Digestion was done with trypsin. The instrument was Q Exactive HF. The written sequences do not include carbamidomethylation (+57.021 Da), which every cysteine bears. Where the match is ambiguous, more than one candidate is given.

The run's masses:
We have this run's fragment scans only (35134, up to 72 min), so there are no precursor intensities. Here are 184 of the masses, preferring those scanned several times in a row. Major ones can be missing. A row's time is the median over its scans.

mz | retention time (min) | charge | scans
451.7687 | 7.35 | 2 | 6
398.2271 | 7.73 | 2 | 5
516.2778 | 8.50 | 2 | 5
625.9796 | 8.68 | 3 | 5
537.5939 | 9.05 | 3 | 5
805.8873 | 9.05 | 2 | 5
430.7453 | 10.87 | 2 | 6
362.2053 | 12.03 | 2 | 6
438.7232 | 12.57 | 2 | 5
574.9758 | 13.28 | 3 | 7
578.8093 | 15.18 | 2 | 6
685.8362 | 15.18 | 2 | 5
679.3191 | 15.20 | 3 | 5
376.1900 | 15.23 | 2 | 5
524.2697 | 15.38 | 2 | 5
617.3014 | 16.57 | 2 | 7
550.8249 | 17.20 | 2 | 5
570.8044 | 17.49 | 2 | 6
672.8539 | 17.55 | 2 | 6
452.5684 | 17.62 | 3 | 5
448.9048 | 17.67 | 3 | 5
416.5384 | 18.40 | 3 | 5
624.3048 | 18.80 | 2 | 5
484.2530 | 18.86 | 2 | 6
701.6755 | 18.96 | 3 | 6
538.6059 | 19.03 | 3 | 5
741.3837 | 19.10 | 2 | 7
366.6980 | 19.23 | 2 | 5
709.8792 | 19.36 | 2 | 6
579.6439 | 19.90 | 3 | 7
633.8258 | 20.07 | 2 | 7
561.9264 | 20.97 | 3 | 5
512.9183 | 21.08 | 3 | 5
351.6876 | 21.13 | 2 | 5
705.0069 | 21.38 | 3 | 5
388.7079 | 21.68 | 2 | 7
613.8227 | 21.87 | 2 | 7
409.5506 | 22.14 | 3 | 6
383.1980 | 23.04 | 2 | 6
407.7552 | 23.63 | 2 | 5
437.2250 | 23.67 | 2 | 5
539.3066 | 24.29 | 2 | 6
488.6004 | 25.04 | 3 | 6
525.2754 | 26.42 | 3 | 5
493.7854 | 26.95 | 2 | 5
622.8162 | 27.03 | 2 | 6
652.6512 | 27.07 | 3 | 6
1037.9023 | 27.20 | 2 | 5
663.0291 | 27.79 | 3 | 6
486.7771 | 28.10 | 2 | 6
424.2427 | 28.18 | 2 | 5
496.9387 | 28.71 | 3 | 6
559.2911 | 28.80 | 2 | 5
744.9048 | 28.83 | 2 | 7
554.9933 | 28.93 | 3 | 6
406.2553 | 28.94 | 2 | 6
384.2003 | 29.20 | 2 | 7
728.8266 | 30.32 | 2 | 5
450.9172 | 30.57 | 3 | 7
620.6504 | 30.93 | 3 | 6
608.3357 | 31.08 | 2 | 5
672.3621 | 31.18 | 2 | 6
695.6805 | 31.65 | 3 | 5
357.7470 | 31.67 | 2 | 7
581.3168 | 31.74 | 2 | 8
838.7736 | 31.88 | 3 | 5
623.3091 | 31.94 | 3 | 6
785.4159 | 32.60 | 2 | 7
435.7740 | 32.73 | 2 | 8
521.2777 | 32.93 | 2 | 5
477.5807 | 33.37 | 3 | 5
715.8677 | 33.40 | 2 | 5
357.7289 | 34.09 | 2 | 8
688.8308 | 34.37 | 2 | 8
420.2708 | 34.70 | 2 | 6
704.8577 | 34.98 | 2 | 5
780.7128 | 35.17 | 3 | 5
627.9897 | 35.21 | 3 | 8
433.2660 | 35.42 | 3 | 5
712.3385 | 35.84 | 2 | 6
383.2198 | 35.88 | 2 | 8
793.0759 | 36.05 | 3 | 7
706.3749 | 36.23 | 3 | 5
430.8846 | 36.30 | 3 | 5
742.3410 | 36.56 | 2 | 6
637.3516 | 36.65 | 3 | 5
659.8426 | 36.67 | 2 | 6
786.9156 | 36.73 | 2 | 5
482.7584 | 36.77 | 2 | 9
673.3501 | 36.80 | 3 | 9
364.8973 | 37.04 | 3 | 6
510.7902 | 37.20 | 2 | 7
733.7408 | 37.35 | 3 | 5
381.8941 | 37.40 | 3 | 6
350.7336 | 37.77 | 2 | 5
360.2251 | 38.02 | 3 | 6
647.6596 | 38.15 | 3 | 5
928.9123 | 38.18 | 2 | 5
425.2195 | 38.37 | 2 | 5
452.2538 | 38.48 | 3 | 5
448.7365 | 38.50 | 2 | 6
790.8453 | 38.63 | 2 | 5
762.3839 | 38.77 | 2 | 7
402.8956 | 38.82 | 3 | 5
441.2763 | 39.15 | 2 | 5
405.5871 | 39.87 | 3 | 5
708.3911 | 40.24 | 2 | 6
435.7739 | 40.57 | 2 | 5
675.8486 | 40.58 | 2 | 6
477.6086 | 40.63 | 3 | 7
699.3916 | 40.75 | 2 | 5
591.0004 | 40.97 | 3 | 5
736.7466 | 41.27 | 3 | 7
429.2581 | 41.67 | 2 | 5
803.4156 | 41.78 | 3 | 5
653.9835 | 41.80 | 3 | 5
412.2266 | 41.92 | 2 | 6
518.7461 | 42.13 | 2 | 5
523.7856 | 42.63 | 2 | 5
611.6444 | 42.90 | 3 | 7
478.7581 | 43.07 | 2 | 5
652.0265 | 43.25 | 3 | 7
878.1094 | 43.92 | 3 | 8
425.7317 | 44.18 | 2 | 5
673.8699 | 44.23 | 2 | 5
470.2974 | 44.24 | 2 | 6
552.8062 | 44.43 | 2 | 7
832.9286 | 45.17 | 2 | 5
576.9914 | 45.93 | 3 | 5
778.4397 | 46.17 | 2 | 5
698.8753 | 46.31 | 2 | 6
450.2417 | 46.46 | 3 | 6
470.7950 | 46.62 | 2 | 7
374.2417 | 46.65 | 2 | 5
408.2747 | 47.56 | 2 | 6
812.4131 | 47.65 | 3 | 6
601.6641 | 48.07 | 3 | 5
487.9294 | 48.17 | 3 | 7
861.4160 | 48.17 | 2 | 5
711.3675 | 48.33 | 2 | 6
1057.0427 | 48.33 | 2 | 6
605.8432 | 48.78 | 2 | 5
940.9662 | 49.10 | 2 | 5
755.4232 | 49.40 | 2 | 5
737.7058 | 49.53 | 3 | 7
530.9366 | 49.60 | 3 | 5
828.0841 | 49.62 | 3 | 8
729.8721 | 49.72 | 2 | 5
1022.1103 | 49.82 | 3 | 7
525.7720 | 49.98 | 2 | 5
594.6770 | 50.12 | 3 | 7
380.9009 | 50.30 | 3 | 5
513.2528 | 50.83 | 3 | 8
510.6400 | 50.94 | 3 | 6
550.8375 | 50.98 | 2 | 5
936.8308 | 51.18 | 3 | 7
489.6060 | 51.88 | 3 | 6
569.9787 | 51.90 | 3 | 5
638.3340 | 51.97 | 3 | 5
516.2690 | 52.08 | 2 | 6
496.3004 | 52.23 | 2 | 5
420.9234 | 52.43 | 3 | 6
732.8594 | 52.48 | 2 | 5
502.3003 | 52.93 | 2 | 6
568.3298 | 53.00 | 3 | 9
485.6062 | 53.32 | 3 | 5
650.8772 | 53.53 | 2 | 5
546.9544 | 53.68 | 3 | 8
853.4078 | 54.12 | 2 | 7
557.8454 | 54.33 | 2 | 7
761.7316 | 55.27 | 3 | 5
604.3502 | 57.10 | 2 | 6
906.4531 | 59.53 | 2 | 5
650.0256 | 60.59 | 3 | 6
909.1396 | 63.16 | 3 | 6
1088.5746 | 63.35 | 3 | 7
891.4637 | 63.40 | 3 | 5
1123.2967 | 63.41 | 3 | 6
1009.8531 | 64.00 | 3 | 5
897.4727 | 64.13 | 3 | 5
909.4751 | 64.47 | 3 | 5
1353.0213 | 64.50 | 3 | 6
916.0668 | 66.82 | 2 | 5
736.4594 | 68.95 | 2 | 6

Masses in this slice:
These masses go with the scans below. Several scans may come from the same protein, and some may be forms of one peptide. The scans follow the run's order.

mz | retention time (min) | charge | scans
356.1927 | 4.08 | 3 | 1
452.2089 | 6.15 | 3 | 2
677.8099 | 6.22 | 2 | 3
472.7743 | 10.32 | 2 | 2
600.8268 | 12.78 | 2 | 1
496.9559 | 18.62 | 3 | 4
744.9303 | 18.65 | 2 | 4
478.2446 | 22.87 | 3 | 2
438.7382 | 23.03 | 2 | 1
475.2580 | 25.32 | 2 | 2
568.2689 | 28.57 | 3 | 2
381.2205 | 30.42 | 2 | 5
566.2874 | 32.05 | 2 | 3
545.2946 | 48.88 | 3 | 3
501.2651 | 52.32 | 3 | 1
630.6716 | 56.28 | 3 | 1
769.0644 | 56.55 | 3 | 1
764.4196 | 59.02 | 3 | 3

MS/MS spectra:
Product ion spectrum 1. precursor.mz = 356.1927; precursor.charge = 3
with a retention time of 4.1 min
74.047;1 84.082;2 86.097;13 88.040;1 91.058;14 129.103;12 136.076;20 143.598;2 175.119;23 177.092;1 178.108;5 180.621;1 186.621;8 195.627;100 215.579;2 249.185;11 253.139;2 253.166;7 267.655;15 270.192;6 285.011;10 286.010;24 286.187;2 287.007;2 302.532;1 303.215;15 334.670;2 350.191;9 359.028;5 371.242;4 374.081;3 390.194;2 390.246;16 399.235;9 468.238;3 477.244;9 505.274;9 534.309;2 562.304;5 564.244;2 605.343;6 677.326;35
Fragment assignments: imm(K-NH3) 84.08, imm(L/I) 86.10, imm(D) 88.04, imm(Y) 136.08, y2-NH3^2 143.60, y1 175.12, y3-H2O^2 186.62, y3^2 195.63, y4^2 253.14, b2-NH3 253.17, b2 270.19, y2-NH3 286.19, y2 303.22, y5^2 334.67, parent-H2O^3 350.19, a3 371.24, y3 390.25, b3 399.24, y7-H2O^2 468.24, y7^2 477.24, y4 505.27, b4 562.30, internal REYD 564.24, b5 677.33
Leading candidate: IREYDSKR
Posterior probability: 0.99

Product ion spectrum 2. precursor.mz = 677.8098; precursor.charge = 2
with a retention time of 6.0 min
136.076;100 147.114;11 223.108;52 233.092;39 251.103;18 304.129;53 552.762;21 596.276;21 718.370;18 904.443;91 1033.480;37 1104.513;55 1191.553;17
Fragment assignments: imm(Y) 136.08, y1 147.11, a2 223.11, b2-H2O 233.09, b2 251.10, b3-H2O 304.13, y10^2 552.76, y11^2 596.28, y6 718.37, y8 904.44, y9 1033.48, y10 1104.51, y11 1191.55
Leading candidate: YSAEGENED(+14.02)AKK
Posterior probability: 0.55
Other possibilities: YSAEGENE(+14.02)DAKK 0.20; YSAEGENEDAK(+14.02)K 0.10
These differ only in where the modification sits.

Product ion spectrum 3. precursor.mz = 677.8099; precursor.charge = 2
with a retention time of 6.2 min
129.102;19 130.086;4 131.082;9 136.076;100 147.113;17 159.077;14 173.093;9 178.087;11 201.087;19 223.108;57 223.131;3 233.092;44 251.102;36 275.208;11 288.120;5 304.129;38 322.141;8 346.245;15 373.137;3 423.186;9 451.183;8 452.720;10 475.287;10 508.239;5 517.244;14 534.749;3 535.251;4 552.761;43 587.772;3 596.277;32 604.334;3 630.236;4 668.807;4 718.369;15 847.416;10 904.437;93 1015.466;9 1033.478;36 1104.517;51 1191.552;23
Fragment assignments: none
Leading candidate: unknown

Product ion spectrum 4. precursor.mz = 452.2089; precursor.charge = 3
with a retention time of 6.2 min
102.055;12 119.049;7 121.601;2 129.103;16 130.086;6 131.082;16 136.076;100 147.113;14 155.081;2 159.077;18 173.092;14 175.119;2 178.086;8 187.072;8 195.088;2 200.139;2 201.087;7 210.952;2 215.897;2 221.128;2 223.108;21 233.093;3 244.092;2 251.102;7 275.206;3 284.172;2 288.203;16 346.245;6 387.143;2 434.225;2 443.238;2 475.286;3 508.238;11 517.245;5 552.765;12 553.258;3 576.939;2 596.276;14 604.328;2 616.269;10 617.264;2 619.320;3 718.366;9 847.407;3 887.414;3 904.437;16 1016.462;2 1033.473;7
Fragment assignments: none
Leading candidate: not identified

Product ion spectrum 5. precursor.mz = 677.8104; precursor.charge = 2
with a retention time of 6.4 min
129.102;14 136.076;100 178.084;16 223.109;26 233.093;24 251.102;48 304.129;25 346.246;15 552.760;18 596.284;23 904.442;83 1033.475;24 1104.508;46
Fragment assignments: y1-H2O 129.10, imm(Y) 136.08, a2 223.11, b2-H2O 233.09, b2 251.10, b3-H2O 304.13, y3 346.25, y10^2 552.76, y11^2 596.28, y8 904.44, y9 1033.48, y10 1104.51
Leading candidate: YSAEGENED(+14.02)AKK
Posterior probability: 0.20
Other possibilities: YSAEGE(+14.02)NEDAKK 0.10; YSAEGENE(+14.02)DAKK 0.10
These differ only in where the modification sits.

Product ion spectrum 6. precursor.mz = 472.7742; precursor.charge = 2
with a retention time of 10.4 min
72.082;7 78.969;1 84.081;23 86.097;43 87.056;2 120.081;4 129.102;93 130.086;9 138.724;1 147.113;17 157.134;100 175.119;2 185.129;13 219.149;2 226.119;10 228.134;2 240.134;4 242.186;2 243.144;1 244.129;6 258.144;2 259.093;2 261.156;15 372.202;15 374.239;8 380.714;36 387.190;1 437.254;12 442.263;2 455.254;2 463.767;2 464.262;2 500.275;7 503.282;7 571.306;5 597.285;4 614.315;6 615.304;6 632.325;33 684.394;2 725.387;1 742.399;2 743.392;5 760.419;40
Fragment assignments: imm(K-NH3) 84.08, imm(L/I) 86.10, imm(N) 87.06, y1-H2O 129.10, y1-NH3 130.09, y1 147.11, b2-H2O 240.13, y4-H2O^2 243.14, y2-NH3 244.13, b2 258.14, y2 261.16, y3 374.24, b4 442.26, parent-H2O^2 463.77, parent-NH3^2 464.26, y4 503.28, b5 571.31, b6 684.39
Leading candidate: KEIAELNK
Posterior probability: 0.85
Other possibilities: ALKEQLDK 0.10
Different peptides fit this precursor.

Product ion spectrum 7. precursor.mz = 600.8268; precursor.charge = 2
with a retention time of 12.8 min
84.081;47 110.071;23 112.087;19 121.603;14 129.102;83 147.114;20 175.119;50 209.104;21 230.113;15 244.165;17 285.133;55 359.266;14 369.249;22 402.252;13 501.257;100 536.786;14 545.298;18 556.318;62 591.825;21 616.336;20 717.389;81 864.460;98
Fragment assignments: imm(K-NH3) 84.08, imm(H) 110.07, imm(R-NH3) 112.09, y1 175.12, internal AH 209.10, internal HF 285.13, y9^2 501.26, y10^2 536.79, y5 545.30, parent-H2O^2 591.83, y6 616.34, y7 717.39, y8 864.46
Leading candidate: KAHFTAPSSVR
Posterior probability: 0.99

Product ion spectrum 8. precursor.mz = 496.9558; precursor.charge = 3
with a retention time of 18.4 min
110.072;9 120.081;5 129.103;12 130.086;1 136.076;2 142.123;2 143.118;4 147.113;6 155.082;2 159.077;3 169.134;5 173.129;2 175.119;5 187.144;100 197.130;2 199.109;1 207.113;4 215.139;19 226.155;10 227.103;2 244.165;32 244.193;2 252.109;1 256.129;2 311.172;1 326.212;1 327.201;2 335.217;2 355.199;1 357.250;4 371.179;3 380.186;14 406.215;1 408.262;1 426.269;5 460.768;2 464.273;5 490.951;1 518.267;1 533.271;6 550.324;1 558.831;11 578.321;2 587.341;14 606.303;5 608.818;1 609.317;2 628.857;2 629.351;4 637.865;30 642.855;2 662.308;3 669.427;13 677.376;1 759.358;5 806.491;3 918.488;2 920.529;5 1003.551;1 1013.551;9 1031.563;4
Fragment assignments: imm(H) 110.07, y1-H2O 129.10, y1-NH3 130.09, y1 147.11, internal GP 155.08, internal TG 159.08, a2 187.14, b2-H2O 197.13, b2 215.14, y2-H2O 226.16, y2 244.17, internal NH 252.11, internal TGP 256.13, internal PVN 311.17, y6-H2O^2 326.21, y6^2 335.22, b4-H2O 355.20, y3 357.25, internal PSKL 426.27, y8^2 460.77, parent-H2O^3 490.95, y10^2 558.83, y11^2 587.34, y12-H2O^2 628.86, y12-NH3^2 629.35, y12^2 637.87, y6 669.43, y7 806.49, y8 920.53
Leading candidate: TLTGPVNHPSKLPK
Posterior probability: 0.99

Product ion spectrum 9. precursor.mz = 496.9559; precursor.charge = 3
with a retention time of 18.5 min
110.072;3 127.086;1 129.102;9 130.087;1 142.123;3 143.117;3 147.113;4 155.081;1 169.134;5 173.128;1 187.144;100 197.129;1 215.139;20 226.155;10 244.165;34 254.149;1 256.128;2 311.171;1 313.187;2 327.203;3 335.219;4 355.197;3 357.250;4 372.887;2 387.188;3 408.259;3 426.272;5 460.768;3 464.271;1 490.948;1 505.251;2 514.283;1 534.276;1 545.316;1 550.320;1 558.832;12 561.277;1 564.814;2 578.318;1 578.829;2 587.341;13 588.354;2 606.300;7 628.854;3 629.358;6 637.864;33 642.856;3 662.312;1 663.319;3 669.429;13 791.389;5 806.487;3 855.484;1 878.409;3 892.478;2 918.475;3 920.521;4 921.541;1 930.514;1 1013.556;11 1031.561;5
The same precursor as scan 8 and at about the same time. Shared peaks include scan 8's y3, y6, y6^2, y7, y8^2, y10^2, y11^2 and y12^2.
Fragment assignments: imm(H) 110.07, internal GP-CO 127.09, y1-H2O 129.10, y1-NH3 130.09, y1 147.11, internal GP 155.08, a2 187.14, b2-H2O 197.13, b2 215.14, y2-H2O 226.16, y2 244.17, internal GPV 254.15, internal TGP 256.13, internal PVN 311.17, internal PSK 313.19, y6^2 335.22, b4-H2O 355.20, y3 357.25, internal PSKL 426.27, y8^2 460.77, parent-H2O^3 490.95, y10-NH3^2 550.32, y10^2 558.83, y11-NH3^2 578.83, y11^2 587.34, y12-H2O^2 628.85, y12^2 637.86, y6 669.43, y7 806.49
Leading candidate: TLTGPVNHPSKLPK
Posterior probability: 0.99

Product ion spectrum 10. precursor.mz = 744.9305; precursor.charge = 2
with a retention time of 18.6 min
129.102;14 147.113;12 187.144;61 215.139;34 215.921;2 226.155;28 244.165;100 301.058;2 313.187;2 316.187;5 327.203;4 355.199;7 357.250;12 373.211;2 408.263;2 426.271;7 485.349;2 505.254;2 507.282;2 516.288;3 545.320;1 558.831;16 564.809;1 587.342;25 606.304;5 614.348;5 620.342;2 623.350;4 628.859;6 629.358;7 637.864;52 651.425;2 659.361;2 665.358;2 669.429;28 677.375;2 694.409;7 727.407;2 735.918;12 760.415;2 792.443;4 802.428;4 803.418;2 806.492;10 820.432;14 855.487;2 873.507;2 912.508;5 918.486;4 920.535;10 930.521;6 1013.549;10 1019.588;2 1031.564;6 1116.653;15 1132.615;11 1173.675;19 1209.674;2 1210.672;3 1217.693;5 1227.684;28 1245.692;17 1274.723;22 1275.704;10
The same neutral mass as scan 9, in a different charge state and at about the same time. Recurring here: scan 9's y1, y2, y3, y6, y7, y10^2, y11^2 and y12^2.
Fragment assignments: y1-H2O 129.10, y1 147.11, a2 187.14, b2 215.14, y2-H2O 226.16, y2 244.17, internal PSK 313.19, b3 316.19, b4-H2O 355.20, y3 357.25, b4 373.21, internal PSKL 426.27, y4 485.35, y10^2 558.83, y11^2 587.34, b12-H2O^2 614.35, b12^2 623.35, y12-H2O^2 628.86, y12-NH3^2 629.36, y12^2 637.86, y6-H2O 651.43, b7-H2O 665.36, y6 669.43, y13^2 694.41, parent-H2O^2 735.92, b8-H2O 802.43, y7 806.49, b8 820.43, y8 920.54, y10 1116.65, b11 1132.62, y11 1173.68, a12 1217.69, b12-H2O 1227.68, b12 1245.69, y12 1274.72
Leading candidate: TLTGPVNHPSKLPK
Posterior probability: 0.99

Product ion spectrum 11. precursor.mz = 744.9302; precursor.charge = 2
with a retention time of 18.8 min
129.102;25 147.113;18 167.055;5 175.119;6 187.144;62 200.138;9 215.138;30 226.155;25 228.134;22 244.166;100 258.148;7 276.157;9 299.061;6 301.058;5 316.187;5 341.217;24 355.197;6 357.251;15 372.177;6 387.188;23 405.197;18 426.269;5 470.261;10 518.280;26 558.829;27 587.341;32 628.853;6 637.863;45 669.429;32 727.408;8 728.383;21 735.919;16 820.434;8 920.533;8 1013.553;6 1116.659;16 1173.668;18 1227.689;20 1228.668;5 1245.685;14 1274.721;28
The same neutral mass as scan 9, at another charge and at about the same time. The peaks in common include that scan's b2, y1, y2, y3, y6, y10^2, y11^2 and y12^2.
Fragment assignments: y1-H2O 129.10, y1 147.11, a2 187.14, b2 215.14, y2-H2O 226.16, y2 244.17, b3 316.19, b4-H2O 355.20, y3 357.25, internal PSKL 426.27, b5 470.26, y10^2 558.83, y11^2 587.34, y12-H2O^2 628.85, y12^2 637.86, y6 669.43, parent-H2O^2 735.92, b8 820.43, y8 920.53, y10 1116.66, y11 1173.67, b12-H2O 1227.69, b12-NH3 1228.67, b12 1245.69, y12 1274.72
Leading candidate: TLTGPVNHPSKLPK
Posterior probability: 0.99

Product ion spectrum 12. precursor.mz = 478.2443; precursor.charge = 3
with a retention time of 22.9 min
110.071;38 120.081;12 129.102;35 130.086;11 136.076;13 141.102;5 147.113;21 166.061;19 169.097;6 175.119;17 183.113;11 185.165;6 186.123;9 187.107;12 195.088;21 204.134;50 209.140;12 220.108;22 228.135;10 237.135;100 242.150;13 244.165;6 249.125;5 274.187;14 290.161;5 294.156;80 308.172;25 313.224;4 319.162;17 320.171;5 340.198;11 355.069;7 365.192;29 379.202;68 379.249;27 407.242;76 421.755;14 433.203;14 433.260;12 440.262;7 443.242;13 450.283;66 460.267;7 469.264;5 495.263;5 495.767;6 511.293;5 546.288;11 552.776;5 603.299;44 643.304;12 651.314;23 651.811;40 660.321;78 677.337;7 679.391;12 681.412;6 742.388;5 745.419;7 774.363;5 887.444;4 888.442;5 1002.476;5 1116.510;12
Fragment assignments: y1-H2O 129.10, y1-NH3 130.09, y1 147.11, y2-H2O 186.12, y2-NH3 187.11, y2 204.13, b2 228.14, y3 319.16, y4 433.20, y9^2 495.26, y9^2 isotope 495.77, y5 546.29, y10^2 552.78, y11^2 603.30, y12-H2O^2 651.31, y12-NH3^2 651.81, y12^2 660.32, y6 677.34, b8 887.44
Leading candidate: INTDRGVMLNDGK
Posterior probability: 0.99

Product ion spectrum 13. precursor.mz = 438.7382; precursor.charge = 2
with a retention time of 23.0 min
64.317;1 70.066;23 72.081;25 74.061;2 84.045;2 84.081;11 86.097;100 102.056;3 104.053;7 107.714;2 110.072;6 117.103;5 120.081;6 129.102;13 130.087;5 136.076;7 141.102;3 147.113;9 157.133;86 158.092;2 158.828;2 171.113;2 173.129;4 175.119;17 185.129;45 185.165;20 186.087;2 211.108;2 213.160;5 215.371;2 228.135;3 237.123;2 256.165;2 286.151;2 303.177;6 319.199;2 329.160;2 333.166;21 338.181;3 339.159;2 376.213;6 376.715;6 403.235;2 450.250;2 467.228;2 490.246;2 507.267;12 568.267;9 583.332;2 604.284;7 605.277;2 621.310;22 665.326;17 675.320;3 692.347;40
Fragment assignments: imm(Q-NH3) 84.05, imm(L/I) 86.10, imm(F) 120.08, a2 157.13, y1-NH3 158.09, y1 175.12, b2 185.13, internal AN 186.09, b3 256.17, y2-NH3 286.15, y2 303.18, y3 450.25, y4 507.27, y5-NH3 604.28, y5 621.31, y6-NH3 675.32, y6 692.35
Leading candidate: ALANGFQR
Posterior probability: 0.99

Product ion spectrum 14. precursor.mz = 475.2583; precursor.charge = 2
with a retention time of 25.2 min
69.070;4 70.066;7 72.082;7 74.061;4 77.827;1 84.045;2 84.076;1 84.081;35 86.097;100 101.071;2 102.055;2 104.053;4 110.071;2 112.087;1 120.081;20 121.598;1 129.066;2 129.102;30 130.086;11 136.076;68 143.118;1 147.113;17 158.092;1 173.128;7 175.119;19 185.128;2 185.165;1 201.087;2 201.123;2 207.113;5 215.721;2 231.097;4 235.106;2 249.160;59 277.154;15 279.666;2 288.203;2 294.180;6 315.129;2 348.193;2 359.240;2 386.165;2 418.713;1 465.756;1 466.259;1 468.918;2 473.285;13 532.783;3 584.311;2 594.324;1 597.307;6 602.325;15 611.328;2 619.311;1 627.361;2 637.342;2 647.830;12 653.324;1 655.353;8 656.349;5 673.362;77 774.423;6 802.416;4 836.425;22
Fragment assignments: imm(E-H2O) 84.05, imm(L/I) 86.10, imm(E) 102.06, imm(R-NH3) 112.09, imm(Y) 136.08, y1-NH3 158.09, y1 175.12, internal AI 185.13, internal AE 201.09, internal YA-CO 207.11, internal YA 235.11, a2 249.16, b2 277.15, y2 288.20, internal AEN 315.13, b3 348.19, y3 359.24, internal AENA 386.17, y7^2 418.71, y4 473.29, y5-H2O 584.31, y5 602.33, y6-H2O 655.35, y6 673.36, y7 836.43
Leading candidate: IYAENAIR
Posterior probability: 0.99

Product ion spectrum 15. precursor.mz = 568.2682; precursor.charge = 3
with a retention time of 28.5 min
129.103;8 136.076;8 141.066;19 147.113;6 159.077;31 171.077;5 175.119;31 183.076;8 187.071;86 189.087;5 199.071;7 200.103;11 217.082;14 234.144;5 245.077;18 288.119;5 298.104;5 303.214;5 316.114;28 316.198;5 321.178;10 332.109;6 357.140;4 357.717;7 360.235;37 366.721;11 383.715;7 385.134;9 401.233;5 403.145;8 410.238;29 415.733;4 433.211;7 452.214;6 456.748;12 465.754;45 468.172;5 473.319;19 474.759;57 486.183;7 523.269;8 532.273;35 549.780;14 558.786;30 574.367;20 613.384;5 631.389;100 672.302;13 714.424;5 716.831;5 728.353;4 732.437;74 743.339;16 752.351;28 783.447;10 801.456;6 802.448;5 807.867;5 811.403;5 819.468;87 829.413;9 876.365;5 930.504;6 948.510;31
Fragment assignments: y1-H2O 129.10, imm(Y) 136.08, y1 147.11, b2-NH3 183.08, b2 200.10, y2 234.14, y3 321.18, y4 452.21, y6 672.30, y13^2 716.83, y7 743.34, y14^2 752.35, y15-NH3^2 807.87, b8-H2O 811.40, b8 829.41
Leading candidate: AQALRDSSMAGYMSSK
Posterior probability: 0.90

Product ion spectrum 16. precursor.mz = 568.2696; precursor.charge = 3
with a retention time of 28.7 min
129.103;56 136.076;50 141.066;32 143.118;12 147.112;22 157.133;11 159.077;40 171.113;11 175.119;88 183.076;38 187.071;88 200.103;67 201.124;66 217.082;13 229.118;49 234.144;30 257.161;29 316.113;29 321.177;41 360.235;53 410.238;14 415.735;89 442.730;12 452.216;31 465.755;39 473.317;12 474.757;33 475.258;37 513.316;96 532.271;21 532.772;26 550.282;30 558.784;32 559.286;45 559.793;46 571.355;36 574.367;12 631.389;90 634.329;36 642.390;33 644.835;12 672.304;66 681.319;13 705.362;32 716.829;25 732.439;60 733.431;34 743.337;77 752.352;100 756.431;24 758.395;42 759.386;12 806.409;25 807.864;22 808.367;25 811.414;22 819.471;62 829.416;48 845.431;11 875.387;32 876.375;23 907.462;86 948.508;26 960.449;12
Same precursor as scan 15 and at about the same time. Recurring here: scan 15's y1, y2, y3, y4, y6, y7, y13^2 and y14^2.
Fragment assignments: y1-H2O 129.10, imm(Y) 136.08, y1 147.11, b2-NH3 183.08, b2 200.10, y2 234.14, y3 321.18, y4 452.22, y6 672.30, y13^2 716.83, y7 743.34, y14^2 752.35, y15-NH3^2 807.86, y15-NH3^2 isotope 808.37, b8-H2O 811.41, b8 829.42, b9 960.45
Leading candidate: AQALRDSSMAGYMSSK
Posterior probability: 0.99

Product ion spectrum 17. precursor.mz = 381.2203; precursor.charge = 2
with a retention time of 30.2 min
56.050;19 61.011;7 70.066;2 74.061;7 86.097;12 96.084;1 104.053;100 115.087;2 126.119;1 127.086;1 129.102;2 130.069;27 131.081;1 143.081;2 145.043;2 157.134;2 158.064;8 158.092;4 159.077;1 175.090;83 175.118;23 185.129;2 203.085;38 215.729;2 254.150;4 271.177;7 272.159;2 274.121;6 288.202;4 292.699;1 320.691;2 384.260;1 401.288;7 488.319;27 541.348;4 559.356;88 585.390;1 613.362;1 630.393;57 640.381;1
Fragment assignments: imm(L/I) 86.10, imm(M) 104.05, internal AA-CO 115.09, internal AS-CO 131.08, internal AA 143.08, y1-NH3 158.09, internal AS 159.08, a2 175.09, y1 175.12, b2 203.09, internal ASI-H2O 254.15, y2-NH3 271.18, internal ASI 272.16, b3 274.12, y2 288.20, y3-NH3 384.26, y3 401.29, y4 488.32, y5-H2O 541.35, y5 559.36, y6-NH3 613.36, y6 630.39
Leading candidate: MAASILR
Posterior probability: 0.75
Other possibilities: MAASLLR 0.25
I/L variants: identical fragment masses.

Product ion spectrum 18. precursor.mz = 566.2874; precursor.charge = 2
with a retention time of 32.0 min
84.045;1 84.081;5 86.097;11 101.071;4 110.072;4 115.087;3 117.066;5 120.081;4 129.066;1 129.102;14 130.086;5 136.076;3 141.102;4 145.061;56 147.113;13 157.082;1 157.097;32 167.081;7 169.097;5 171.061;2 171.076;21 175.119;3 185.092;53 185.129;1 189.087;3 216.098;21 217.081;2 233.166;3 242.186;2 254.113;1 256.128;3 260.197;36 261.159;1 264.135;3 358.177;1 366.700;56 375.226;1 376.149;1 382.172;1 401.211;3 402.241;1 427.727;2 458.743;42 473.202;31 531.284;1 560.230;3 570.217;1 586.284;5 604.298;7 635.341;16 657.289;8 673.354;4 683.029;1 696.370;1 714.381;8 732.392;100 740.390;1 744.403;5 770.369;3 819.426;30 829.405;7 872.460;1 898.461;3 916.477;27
Fragment assignments: imm(K-NH3) 84.08, imm(L/I) 86.10, internal GA-CO 101.07, a2 117.07, internal GA 129.07, y1-H2O 129.10, y1-NH3 130.09, imm(Y) 136.08, internal AP-CO 141.10, b2 145.06, y1 147.11, internal PS-CO 157.10, internal PS-H2O 167.08, internal AP 169.10, internal PS 185.09, b3 216.10, y2-H2O 242.19, internal APS 256.13, y2 260.20, internal PPY 358.18, y6^2 366.70, y3 375.23, internal PYD 376.15, b5-H2O 382.17, y7-H2O^2 401.21, y8^2 458.74, internal PPYD 473.20, internal PPYDL 586.28, y5 635.34, internal PSPPYD 657.29, y6-H2O 714.38, y6 732.39, y7 819.43, y8-H2O 898.46, y8 916.48
Leading candidate: SGAPSPPYDLK
Posterior probability: 0.99

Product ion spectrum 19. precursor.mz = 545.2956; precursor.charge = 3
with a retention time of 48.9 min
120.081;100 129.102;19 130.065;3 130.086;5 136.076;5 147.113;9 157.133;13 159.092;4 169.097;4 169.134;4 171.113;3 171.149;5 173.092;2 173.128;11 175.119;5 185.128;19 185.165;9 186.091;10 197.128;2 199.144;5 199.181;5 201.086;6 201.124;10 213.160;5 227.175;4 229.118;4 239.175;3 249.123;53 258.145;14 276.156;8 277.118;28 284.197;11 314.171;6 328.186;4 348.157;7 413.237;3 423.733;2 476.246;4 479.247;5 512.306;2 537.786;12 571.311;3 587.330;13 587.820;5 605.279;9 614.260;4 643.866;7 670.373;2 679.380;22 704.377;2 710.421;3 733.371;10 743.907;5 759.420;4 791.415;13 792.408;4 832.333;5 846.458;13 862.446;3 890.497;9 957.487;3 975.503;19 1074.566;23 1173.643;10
Fragment assignments: imm(F) 120.08, y1-H2O 129.10, y1-NH3 130.09, y1 147.11, y2-H2O 258.15, y2 276.16, internal DALL 413.24, y7^2 423.73, y8-H2O^2 479.25, y9^2 537.79, b10-NH3^2 571.31, y5 605.28, y6 733.37, y13^2 743.91, y7 846.46, y8-H2O 957.49, y8 975.50, y9 1074.57
Leading candidate: FDALLVELKEAEQ(+0.98)K
Posterior probability: 0.99

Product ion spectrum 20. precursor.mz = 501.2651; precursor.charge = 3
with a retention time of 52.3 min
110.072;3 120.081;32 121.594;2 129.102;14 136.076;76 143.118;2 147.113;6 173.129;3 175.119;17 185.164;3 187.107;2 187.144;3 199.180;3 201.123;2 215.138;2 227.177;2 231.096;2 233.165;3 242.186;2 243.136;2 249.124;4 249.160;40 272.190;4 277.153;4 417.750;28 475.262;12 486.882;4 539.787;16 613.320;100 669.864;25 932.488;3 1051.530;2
Fragment assignments: imm(F) 120.08, imm(Y) 136.08, y1 175.12, a2 249.16, b2 277.15, y7^2 417.75, y8^2 475.26, y9^2 539.79, y10^2 613.32, y11^2 669.86, y8-NH3 932.49
Leading candidate: YLFEDGSRLVFR
Posterior probability: 0.99

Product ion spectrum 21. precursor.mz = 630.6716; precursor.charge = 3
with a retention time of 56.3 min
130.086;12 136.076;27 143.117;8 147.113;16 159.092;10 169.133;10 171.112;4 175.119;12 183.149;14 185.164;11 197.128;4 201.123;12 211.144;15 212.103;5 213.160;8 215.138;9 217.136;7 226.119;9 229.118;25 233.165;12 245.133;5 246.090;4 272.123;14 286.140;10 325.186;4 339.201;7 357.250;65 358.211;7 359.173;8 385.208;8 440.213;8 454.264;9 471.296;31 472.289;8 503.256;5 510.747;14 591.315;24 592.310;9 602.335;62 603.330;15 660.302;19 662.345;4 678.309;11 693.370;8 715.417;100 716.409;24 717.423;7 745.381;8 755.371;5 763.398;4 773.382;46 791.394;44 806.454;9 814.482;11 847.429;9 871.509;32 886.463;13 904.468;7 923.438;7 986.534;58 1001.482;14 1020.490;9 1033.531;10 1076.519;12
Fragment assignments: y1-NH3 130.09, imm(Y) 136.08, internal GL-CO 143.12, y1 147.11, internal GL 171.11, internal PL-CO 183.15, internal VI-CO 185.16, internal ID-CO 201.12, internal PL 211.14, internal NP 212.10, internal VI 213.16, internal IM-CO 217.14, internal ID 229.12, internal IM 245.13, internal MN 246.09, internal DGV 272.12, internal IDG 286.14, internal NPL 325.19, y3 357.25, y6^2 358.21, internal IMN 359.17, internal IDGV 385.21, b4-H2O 440.21, y4-NH3 454.26, y4 471.30, y5 602.34, b6-H2O 660.30, b6 678.31, y6 715.42, a7 763.40, b7-H2O 773.38, b7 791.39, y7 814.48, y8 871.51, b8-H2O 886.46, b8 904.47, y9 986.53, b9-H2O 1001.48, b10 1076.52
Leading candidate: EAKEYGLIDGVIMNPLK
Posterior probability: 0.99

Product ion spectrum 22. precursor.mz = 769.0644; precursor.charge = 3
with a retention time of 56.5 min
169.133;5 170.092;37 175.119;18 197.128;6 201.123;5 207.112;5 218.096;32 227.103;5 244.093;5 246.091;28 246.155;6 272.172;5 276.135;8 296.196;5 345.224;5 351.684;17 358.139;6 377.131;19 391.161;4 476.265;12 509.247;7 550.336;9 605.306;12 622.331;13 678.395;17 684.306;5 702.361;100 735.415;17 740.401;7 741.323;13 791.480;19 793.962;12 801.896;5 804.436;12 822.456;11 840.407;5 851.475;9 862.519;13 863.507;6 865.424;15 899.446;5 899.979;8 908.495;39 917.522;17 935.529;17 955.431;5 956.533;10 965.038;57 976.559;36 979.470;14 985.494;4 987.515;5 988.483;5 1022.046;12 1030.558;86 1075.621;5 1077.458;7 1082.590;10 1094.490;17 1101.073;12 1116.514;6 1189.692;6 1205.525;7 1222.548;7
Fragment assignments: y1 175.12, a2 218.10, b2 246.09, b3 377.13, y4 550.34, y5 678.40, y6 791.48, y13^2 793.96, y14^2 851.48, y7 862.52, y15-NH3^2 899.98, y15^2 908.50, y16-NH3^2 956.53, y16^2 965.04, y8 976.56, y17-NH3^2 1022.05, y17^2 1030.56, y9 1075.62
Leading candidate: NMMLNDRIQNVNALQYVLR
Posterior probability: 0.90

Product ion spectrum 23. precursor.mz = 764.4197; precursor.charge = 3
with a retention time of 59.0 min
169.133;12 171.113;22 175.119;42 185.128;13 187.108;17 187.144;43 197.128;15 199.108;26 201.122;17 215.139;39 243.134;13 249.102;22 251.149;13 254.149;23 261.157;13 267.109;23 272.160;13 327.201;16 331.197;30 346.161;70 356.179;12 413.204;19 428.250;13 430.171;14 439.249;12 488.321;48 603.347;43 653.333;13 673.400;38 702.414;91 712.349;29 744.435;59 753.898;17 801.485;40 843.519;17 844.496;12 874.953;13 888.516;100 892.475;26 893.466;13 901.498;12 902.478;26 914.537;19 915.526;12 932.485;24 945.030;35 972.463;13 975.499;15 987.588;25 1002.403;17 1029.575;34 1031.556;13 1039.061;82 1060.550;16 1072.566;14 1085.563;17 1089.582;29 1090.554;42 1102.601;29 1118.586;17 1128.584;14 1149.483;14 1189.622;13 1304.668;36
Fragment assignments: internal PT-CO 171.11, y1 175.12, internal VS 187.11, a2 187.14, b2-H2O 197.13, internal PT 199.11, internal TV 201.12, b2 215.14, b3-H2O 254.15, b3 272.16, internal PTVD 413.20, y4 488.32, y5 603.35, y6 702.41, y7 801.49, y8 888.52, b8 892.48, b17-H2O^2 893.47, b17^2 902.48, y17^2 945.03, y9 987.59, y19^2 1039.06, b10-H2O 1072.57, y20^2 1089.58, y10 1102.60, b12 1304.67
Leading candidate: LTGMSFRVPTVDVSVVDLTVR
Posterior probability: 0.99

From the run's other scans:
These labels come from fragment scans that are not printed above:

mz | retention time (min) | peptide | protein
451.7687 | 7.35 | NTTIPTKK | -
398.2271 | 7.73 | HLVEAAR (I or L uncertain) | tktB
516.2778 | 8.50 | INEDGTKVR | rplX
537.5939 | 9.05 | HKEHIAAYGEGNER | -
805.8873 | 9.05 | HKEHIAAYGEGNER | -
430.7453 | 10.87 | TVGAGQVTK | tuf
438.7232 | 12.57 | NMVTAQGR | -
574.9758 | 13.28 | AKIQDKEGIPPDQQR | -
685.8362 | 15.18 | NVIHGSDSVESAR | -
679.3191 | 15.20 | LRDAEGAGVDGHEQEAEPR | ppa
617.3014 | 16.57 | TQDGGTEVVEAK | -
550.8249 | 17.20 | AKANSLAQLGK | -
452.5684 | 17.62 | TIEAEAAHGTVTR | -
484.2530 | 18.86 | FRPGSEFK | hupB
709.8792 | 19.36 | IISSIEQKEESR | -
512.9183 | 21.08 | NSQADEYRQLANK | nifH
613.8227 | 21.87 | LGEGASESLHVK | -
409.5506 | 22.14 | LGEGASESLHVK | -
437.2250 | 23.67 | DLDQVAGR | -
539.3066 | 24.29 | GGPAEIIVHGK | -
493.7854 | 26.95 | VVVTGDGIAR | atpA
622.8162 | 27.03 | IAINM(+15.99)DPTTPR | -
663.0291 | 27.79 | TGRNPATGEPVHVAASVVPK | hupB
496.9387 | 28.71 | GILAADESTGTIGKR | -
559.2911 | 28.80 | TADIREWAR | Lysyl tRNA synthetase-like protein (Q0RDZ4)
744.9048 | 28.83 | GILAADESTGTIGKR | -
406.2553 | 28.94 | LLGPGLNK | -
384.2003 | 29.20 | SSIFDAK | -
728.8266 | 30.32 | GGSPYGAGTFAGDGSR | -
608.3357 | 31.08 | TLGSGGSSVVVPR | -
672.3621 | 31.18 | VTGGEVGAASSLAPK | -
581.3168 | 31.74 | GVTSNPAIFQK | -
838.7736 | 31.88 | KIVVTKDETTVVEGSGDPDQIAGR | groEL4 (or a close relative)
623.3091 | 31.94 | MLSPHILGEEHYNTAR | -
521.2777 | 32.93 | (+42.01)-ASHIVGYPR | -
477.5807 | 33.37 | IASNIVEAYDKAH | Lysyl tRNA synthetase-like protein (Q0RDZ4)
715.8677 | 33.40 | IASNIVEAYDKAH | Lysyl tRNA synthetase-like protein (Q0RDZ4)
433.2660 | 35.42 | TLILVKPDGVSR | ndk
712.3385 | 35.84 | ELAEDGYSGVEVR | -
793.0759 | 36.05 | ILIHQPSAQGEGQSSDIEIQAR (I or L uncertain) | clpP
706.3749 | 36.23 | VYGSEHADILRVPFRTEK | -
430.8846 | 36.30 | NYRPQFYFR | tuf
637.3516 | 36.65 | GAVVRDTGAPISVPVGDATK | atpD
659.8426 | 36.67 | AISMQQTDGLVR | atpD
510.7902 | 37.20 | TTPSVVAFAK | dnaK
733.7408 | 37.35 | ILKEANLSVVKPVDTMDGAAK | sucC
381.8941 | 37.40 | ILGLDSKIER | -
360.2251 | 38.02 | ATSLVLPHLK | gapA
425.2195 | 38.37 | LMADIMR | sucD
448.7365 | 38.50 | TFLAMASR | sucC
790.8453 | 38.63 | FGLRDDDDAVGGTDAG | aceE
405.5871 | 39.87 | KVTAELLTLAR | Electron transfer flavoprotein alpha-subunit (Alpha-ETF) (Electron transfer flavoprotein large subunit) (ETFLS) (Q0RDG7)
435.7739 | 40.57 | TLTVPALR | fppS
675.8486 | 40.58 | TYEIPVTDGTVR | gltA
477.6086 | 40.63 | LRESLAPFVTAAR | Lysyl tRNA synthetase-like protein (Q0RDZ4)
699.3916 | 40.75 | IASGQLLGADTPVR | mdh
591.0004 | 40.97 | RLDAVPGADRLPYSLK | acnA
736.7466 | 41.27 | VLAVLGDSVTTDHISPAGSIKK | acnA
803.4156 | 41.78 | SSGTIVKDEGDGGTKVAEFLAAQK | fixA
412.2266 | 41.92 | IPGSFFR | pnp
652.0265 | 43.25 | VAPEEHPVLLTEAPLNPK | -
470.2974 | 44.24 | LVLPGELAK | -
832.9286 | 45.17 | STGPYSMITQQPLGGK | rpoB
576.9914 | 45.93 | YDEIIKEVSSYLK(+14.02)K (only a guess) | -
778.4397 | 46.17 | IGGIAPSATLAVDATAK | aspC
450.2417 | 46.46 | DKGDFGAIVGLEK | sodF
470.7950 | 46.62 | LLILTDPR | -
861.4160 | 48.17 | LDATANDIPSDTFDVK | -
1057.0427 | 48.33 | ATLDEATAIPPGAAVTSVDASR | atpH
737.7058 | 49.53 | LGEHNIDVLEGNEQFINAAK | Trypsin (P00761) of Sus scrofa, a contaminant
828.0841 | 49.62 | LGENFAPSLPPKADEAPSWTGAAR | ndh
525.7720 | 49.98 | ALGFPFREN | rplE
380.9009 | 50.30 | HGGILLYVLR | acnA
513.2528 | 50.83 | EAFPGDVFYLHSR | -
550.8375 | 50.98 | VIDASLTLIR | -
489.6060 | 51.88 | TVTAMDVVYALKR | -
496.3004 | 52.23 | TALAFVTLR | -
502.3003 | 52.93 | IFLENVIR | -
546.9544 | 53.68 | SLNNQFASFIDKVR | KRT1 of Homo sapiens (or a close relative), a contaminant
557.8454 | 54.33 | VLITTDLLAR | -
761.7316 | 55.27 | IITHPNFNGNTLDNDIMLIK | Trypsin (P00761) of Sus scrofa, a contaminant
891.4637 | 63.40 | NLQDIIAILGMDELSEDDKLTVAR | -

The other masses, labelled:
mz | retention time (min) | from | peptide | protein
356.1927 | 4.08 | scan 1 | IREYDSKR | -
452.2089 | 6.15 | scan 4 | unlabelled | -
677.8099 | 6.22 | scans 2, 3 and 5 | YSAEGENED(+14.02)AKK (site uncertain) | -
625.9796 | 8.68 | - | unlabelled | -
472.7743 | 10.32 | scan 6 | KEIAELNK | -
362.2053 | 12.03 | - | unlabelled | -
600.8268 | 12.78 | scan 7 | KAHFTAPSSVR | -
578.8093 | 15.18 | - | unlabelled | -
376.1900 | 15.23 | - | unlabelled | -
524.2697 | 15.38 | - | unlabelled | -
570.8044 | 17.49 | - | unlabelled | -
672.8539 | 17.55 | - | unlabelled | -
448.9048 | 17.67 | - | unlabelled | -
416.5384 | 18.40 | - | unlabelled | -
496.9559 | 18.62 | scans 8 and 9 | TLTGPVNHPSKLPK | -
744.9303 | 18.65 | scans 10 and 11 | TLTGPVNHPSKLPK | -
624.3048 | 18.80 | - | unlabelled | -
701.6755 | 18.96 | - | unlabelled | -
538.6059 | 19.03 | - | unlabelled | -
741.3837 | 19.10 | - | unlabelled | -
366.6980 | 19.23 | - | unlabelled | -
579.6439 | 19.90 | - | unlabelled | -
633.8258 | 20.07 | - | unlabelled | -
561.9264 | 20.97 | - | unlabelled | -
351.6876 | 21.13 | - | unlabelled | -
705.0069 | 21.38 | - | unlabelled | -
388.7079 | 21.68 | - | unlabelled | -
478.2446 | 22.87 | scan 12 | INTDRGVMLNDGK | -
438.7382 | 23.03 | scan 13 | ALANGFQR | -
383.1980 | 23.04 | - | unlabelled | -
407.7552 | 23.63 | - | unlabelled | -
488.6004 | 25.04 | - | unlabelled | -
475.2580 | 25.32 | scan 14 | IYAENAIR | -
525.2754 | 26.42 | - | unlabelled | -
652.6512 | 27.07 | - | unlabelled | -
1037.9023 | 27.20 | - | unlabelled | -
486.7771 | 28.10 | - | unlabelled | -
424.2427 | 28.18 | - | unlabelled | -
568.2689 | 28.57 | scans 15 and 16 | AQALRDSSMAGYMSSK | -
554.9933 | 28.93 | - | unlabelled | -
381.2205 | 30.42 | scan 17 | MAASILR (I or L uncertain) | -
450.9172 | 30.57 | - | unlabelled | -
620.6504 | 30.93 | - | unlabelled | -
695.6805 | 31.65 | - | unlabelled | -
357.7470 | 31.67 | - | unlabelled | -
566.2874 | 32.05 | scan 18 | SGAPSPPYDLK | -
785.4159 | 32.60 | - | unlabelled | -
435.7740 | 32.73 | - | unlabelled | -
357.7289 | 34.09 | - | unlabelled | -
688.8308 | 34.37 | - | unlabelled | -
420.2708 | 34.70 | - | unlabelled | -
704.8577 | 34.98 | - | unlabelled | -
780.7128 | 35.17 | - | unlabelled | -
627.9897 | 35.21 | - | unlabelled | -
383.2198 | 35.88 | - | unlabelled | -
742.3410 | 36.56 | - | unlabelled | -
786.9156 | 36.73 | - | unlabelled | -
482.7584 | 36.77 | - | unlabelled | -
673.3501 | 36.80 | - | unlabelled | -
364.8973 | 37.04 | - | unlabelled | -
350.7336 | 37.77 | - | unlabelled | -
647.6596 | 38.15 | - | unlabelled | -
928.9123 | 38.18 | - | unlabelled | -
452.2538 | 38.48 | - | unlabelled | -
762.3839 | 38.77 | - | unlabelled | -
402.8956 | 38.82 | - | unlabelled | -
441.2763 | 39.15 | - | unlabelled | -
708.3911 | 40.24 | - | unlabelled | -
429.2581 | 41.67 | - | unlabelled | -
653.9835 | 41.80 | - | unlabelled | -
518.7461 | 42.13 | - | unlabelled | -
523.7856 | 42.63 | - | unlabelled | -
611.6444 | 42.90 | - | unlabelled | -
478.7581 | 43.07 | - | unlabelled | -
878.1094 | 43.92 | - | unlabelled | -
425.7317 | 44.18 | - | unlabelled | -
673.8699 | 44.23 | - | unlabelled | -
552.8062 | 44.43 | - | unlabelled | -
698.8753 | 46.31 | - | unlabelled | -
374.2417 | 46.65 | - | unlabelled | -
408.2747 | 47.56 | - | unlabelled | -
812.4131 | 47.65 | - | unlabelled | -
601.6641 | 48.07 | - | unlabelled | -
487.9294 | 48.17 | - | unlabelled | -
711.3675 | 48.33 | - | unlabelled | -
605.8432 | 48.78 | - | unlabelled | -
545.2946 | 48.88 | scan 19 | FDALLVELKEAEQ(+0.98)K | -
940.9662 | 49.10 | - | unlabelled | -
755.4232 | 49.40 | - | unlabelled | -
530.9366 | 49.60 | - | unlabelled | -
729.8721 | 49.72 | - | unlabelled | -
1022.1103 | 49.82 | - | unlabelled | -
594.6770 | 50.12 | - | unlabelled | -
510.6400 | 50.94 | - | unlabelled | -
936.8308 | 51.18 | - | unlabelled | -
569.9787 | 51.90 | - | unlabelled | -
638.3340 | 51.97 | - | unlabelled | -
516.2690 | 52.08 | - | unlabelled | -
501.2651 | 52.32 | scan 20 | YLFEDGSRLVFR | -
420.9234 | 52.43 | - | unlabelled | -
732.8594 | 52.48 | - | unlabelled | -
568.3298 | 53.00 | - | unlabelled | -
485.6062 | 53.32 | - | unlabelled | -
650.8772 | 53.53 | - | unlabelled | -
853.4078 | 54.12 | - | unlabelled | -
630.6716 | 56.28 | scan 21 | EAKEYGLIDGVIMNPLK | -
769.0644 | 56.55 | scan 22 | NMMLNDRIQNVNALQYVLR | -
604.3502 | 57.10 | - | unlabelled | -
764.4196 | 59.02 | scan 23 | LTGMSFRVPTVDVSVVDLTVR | -
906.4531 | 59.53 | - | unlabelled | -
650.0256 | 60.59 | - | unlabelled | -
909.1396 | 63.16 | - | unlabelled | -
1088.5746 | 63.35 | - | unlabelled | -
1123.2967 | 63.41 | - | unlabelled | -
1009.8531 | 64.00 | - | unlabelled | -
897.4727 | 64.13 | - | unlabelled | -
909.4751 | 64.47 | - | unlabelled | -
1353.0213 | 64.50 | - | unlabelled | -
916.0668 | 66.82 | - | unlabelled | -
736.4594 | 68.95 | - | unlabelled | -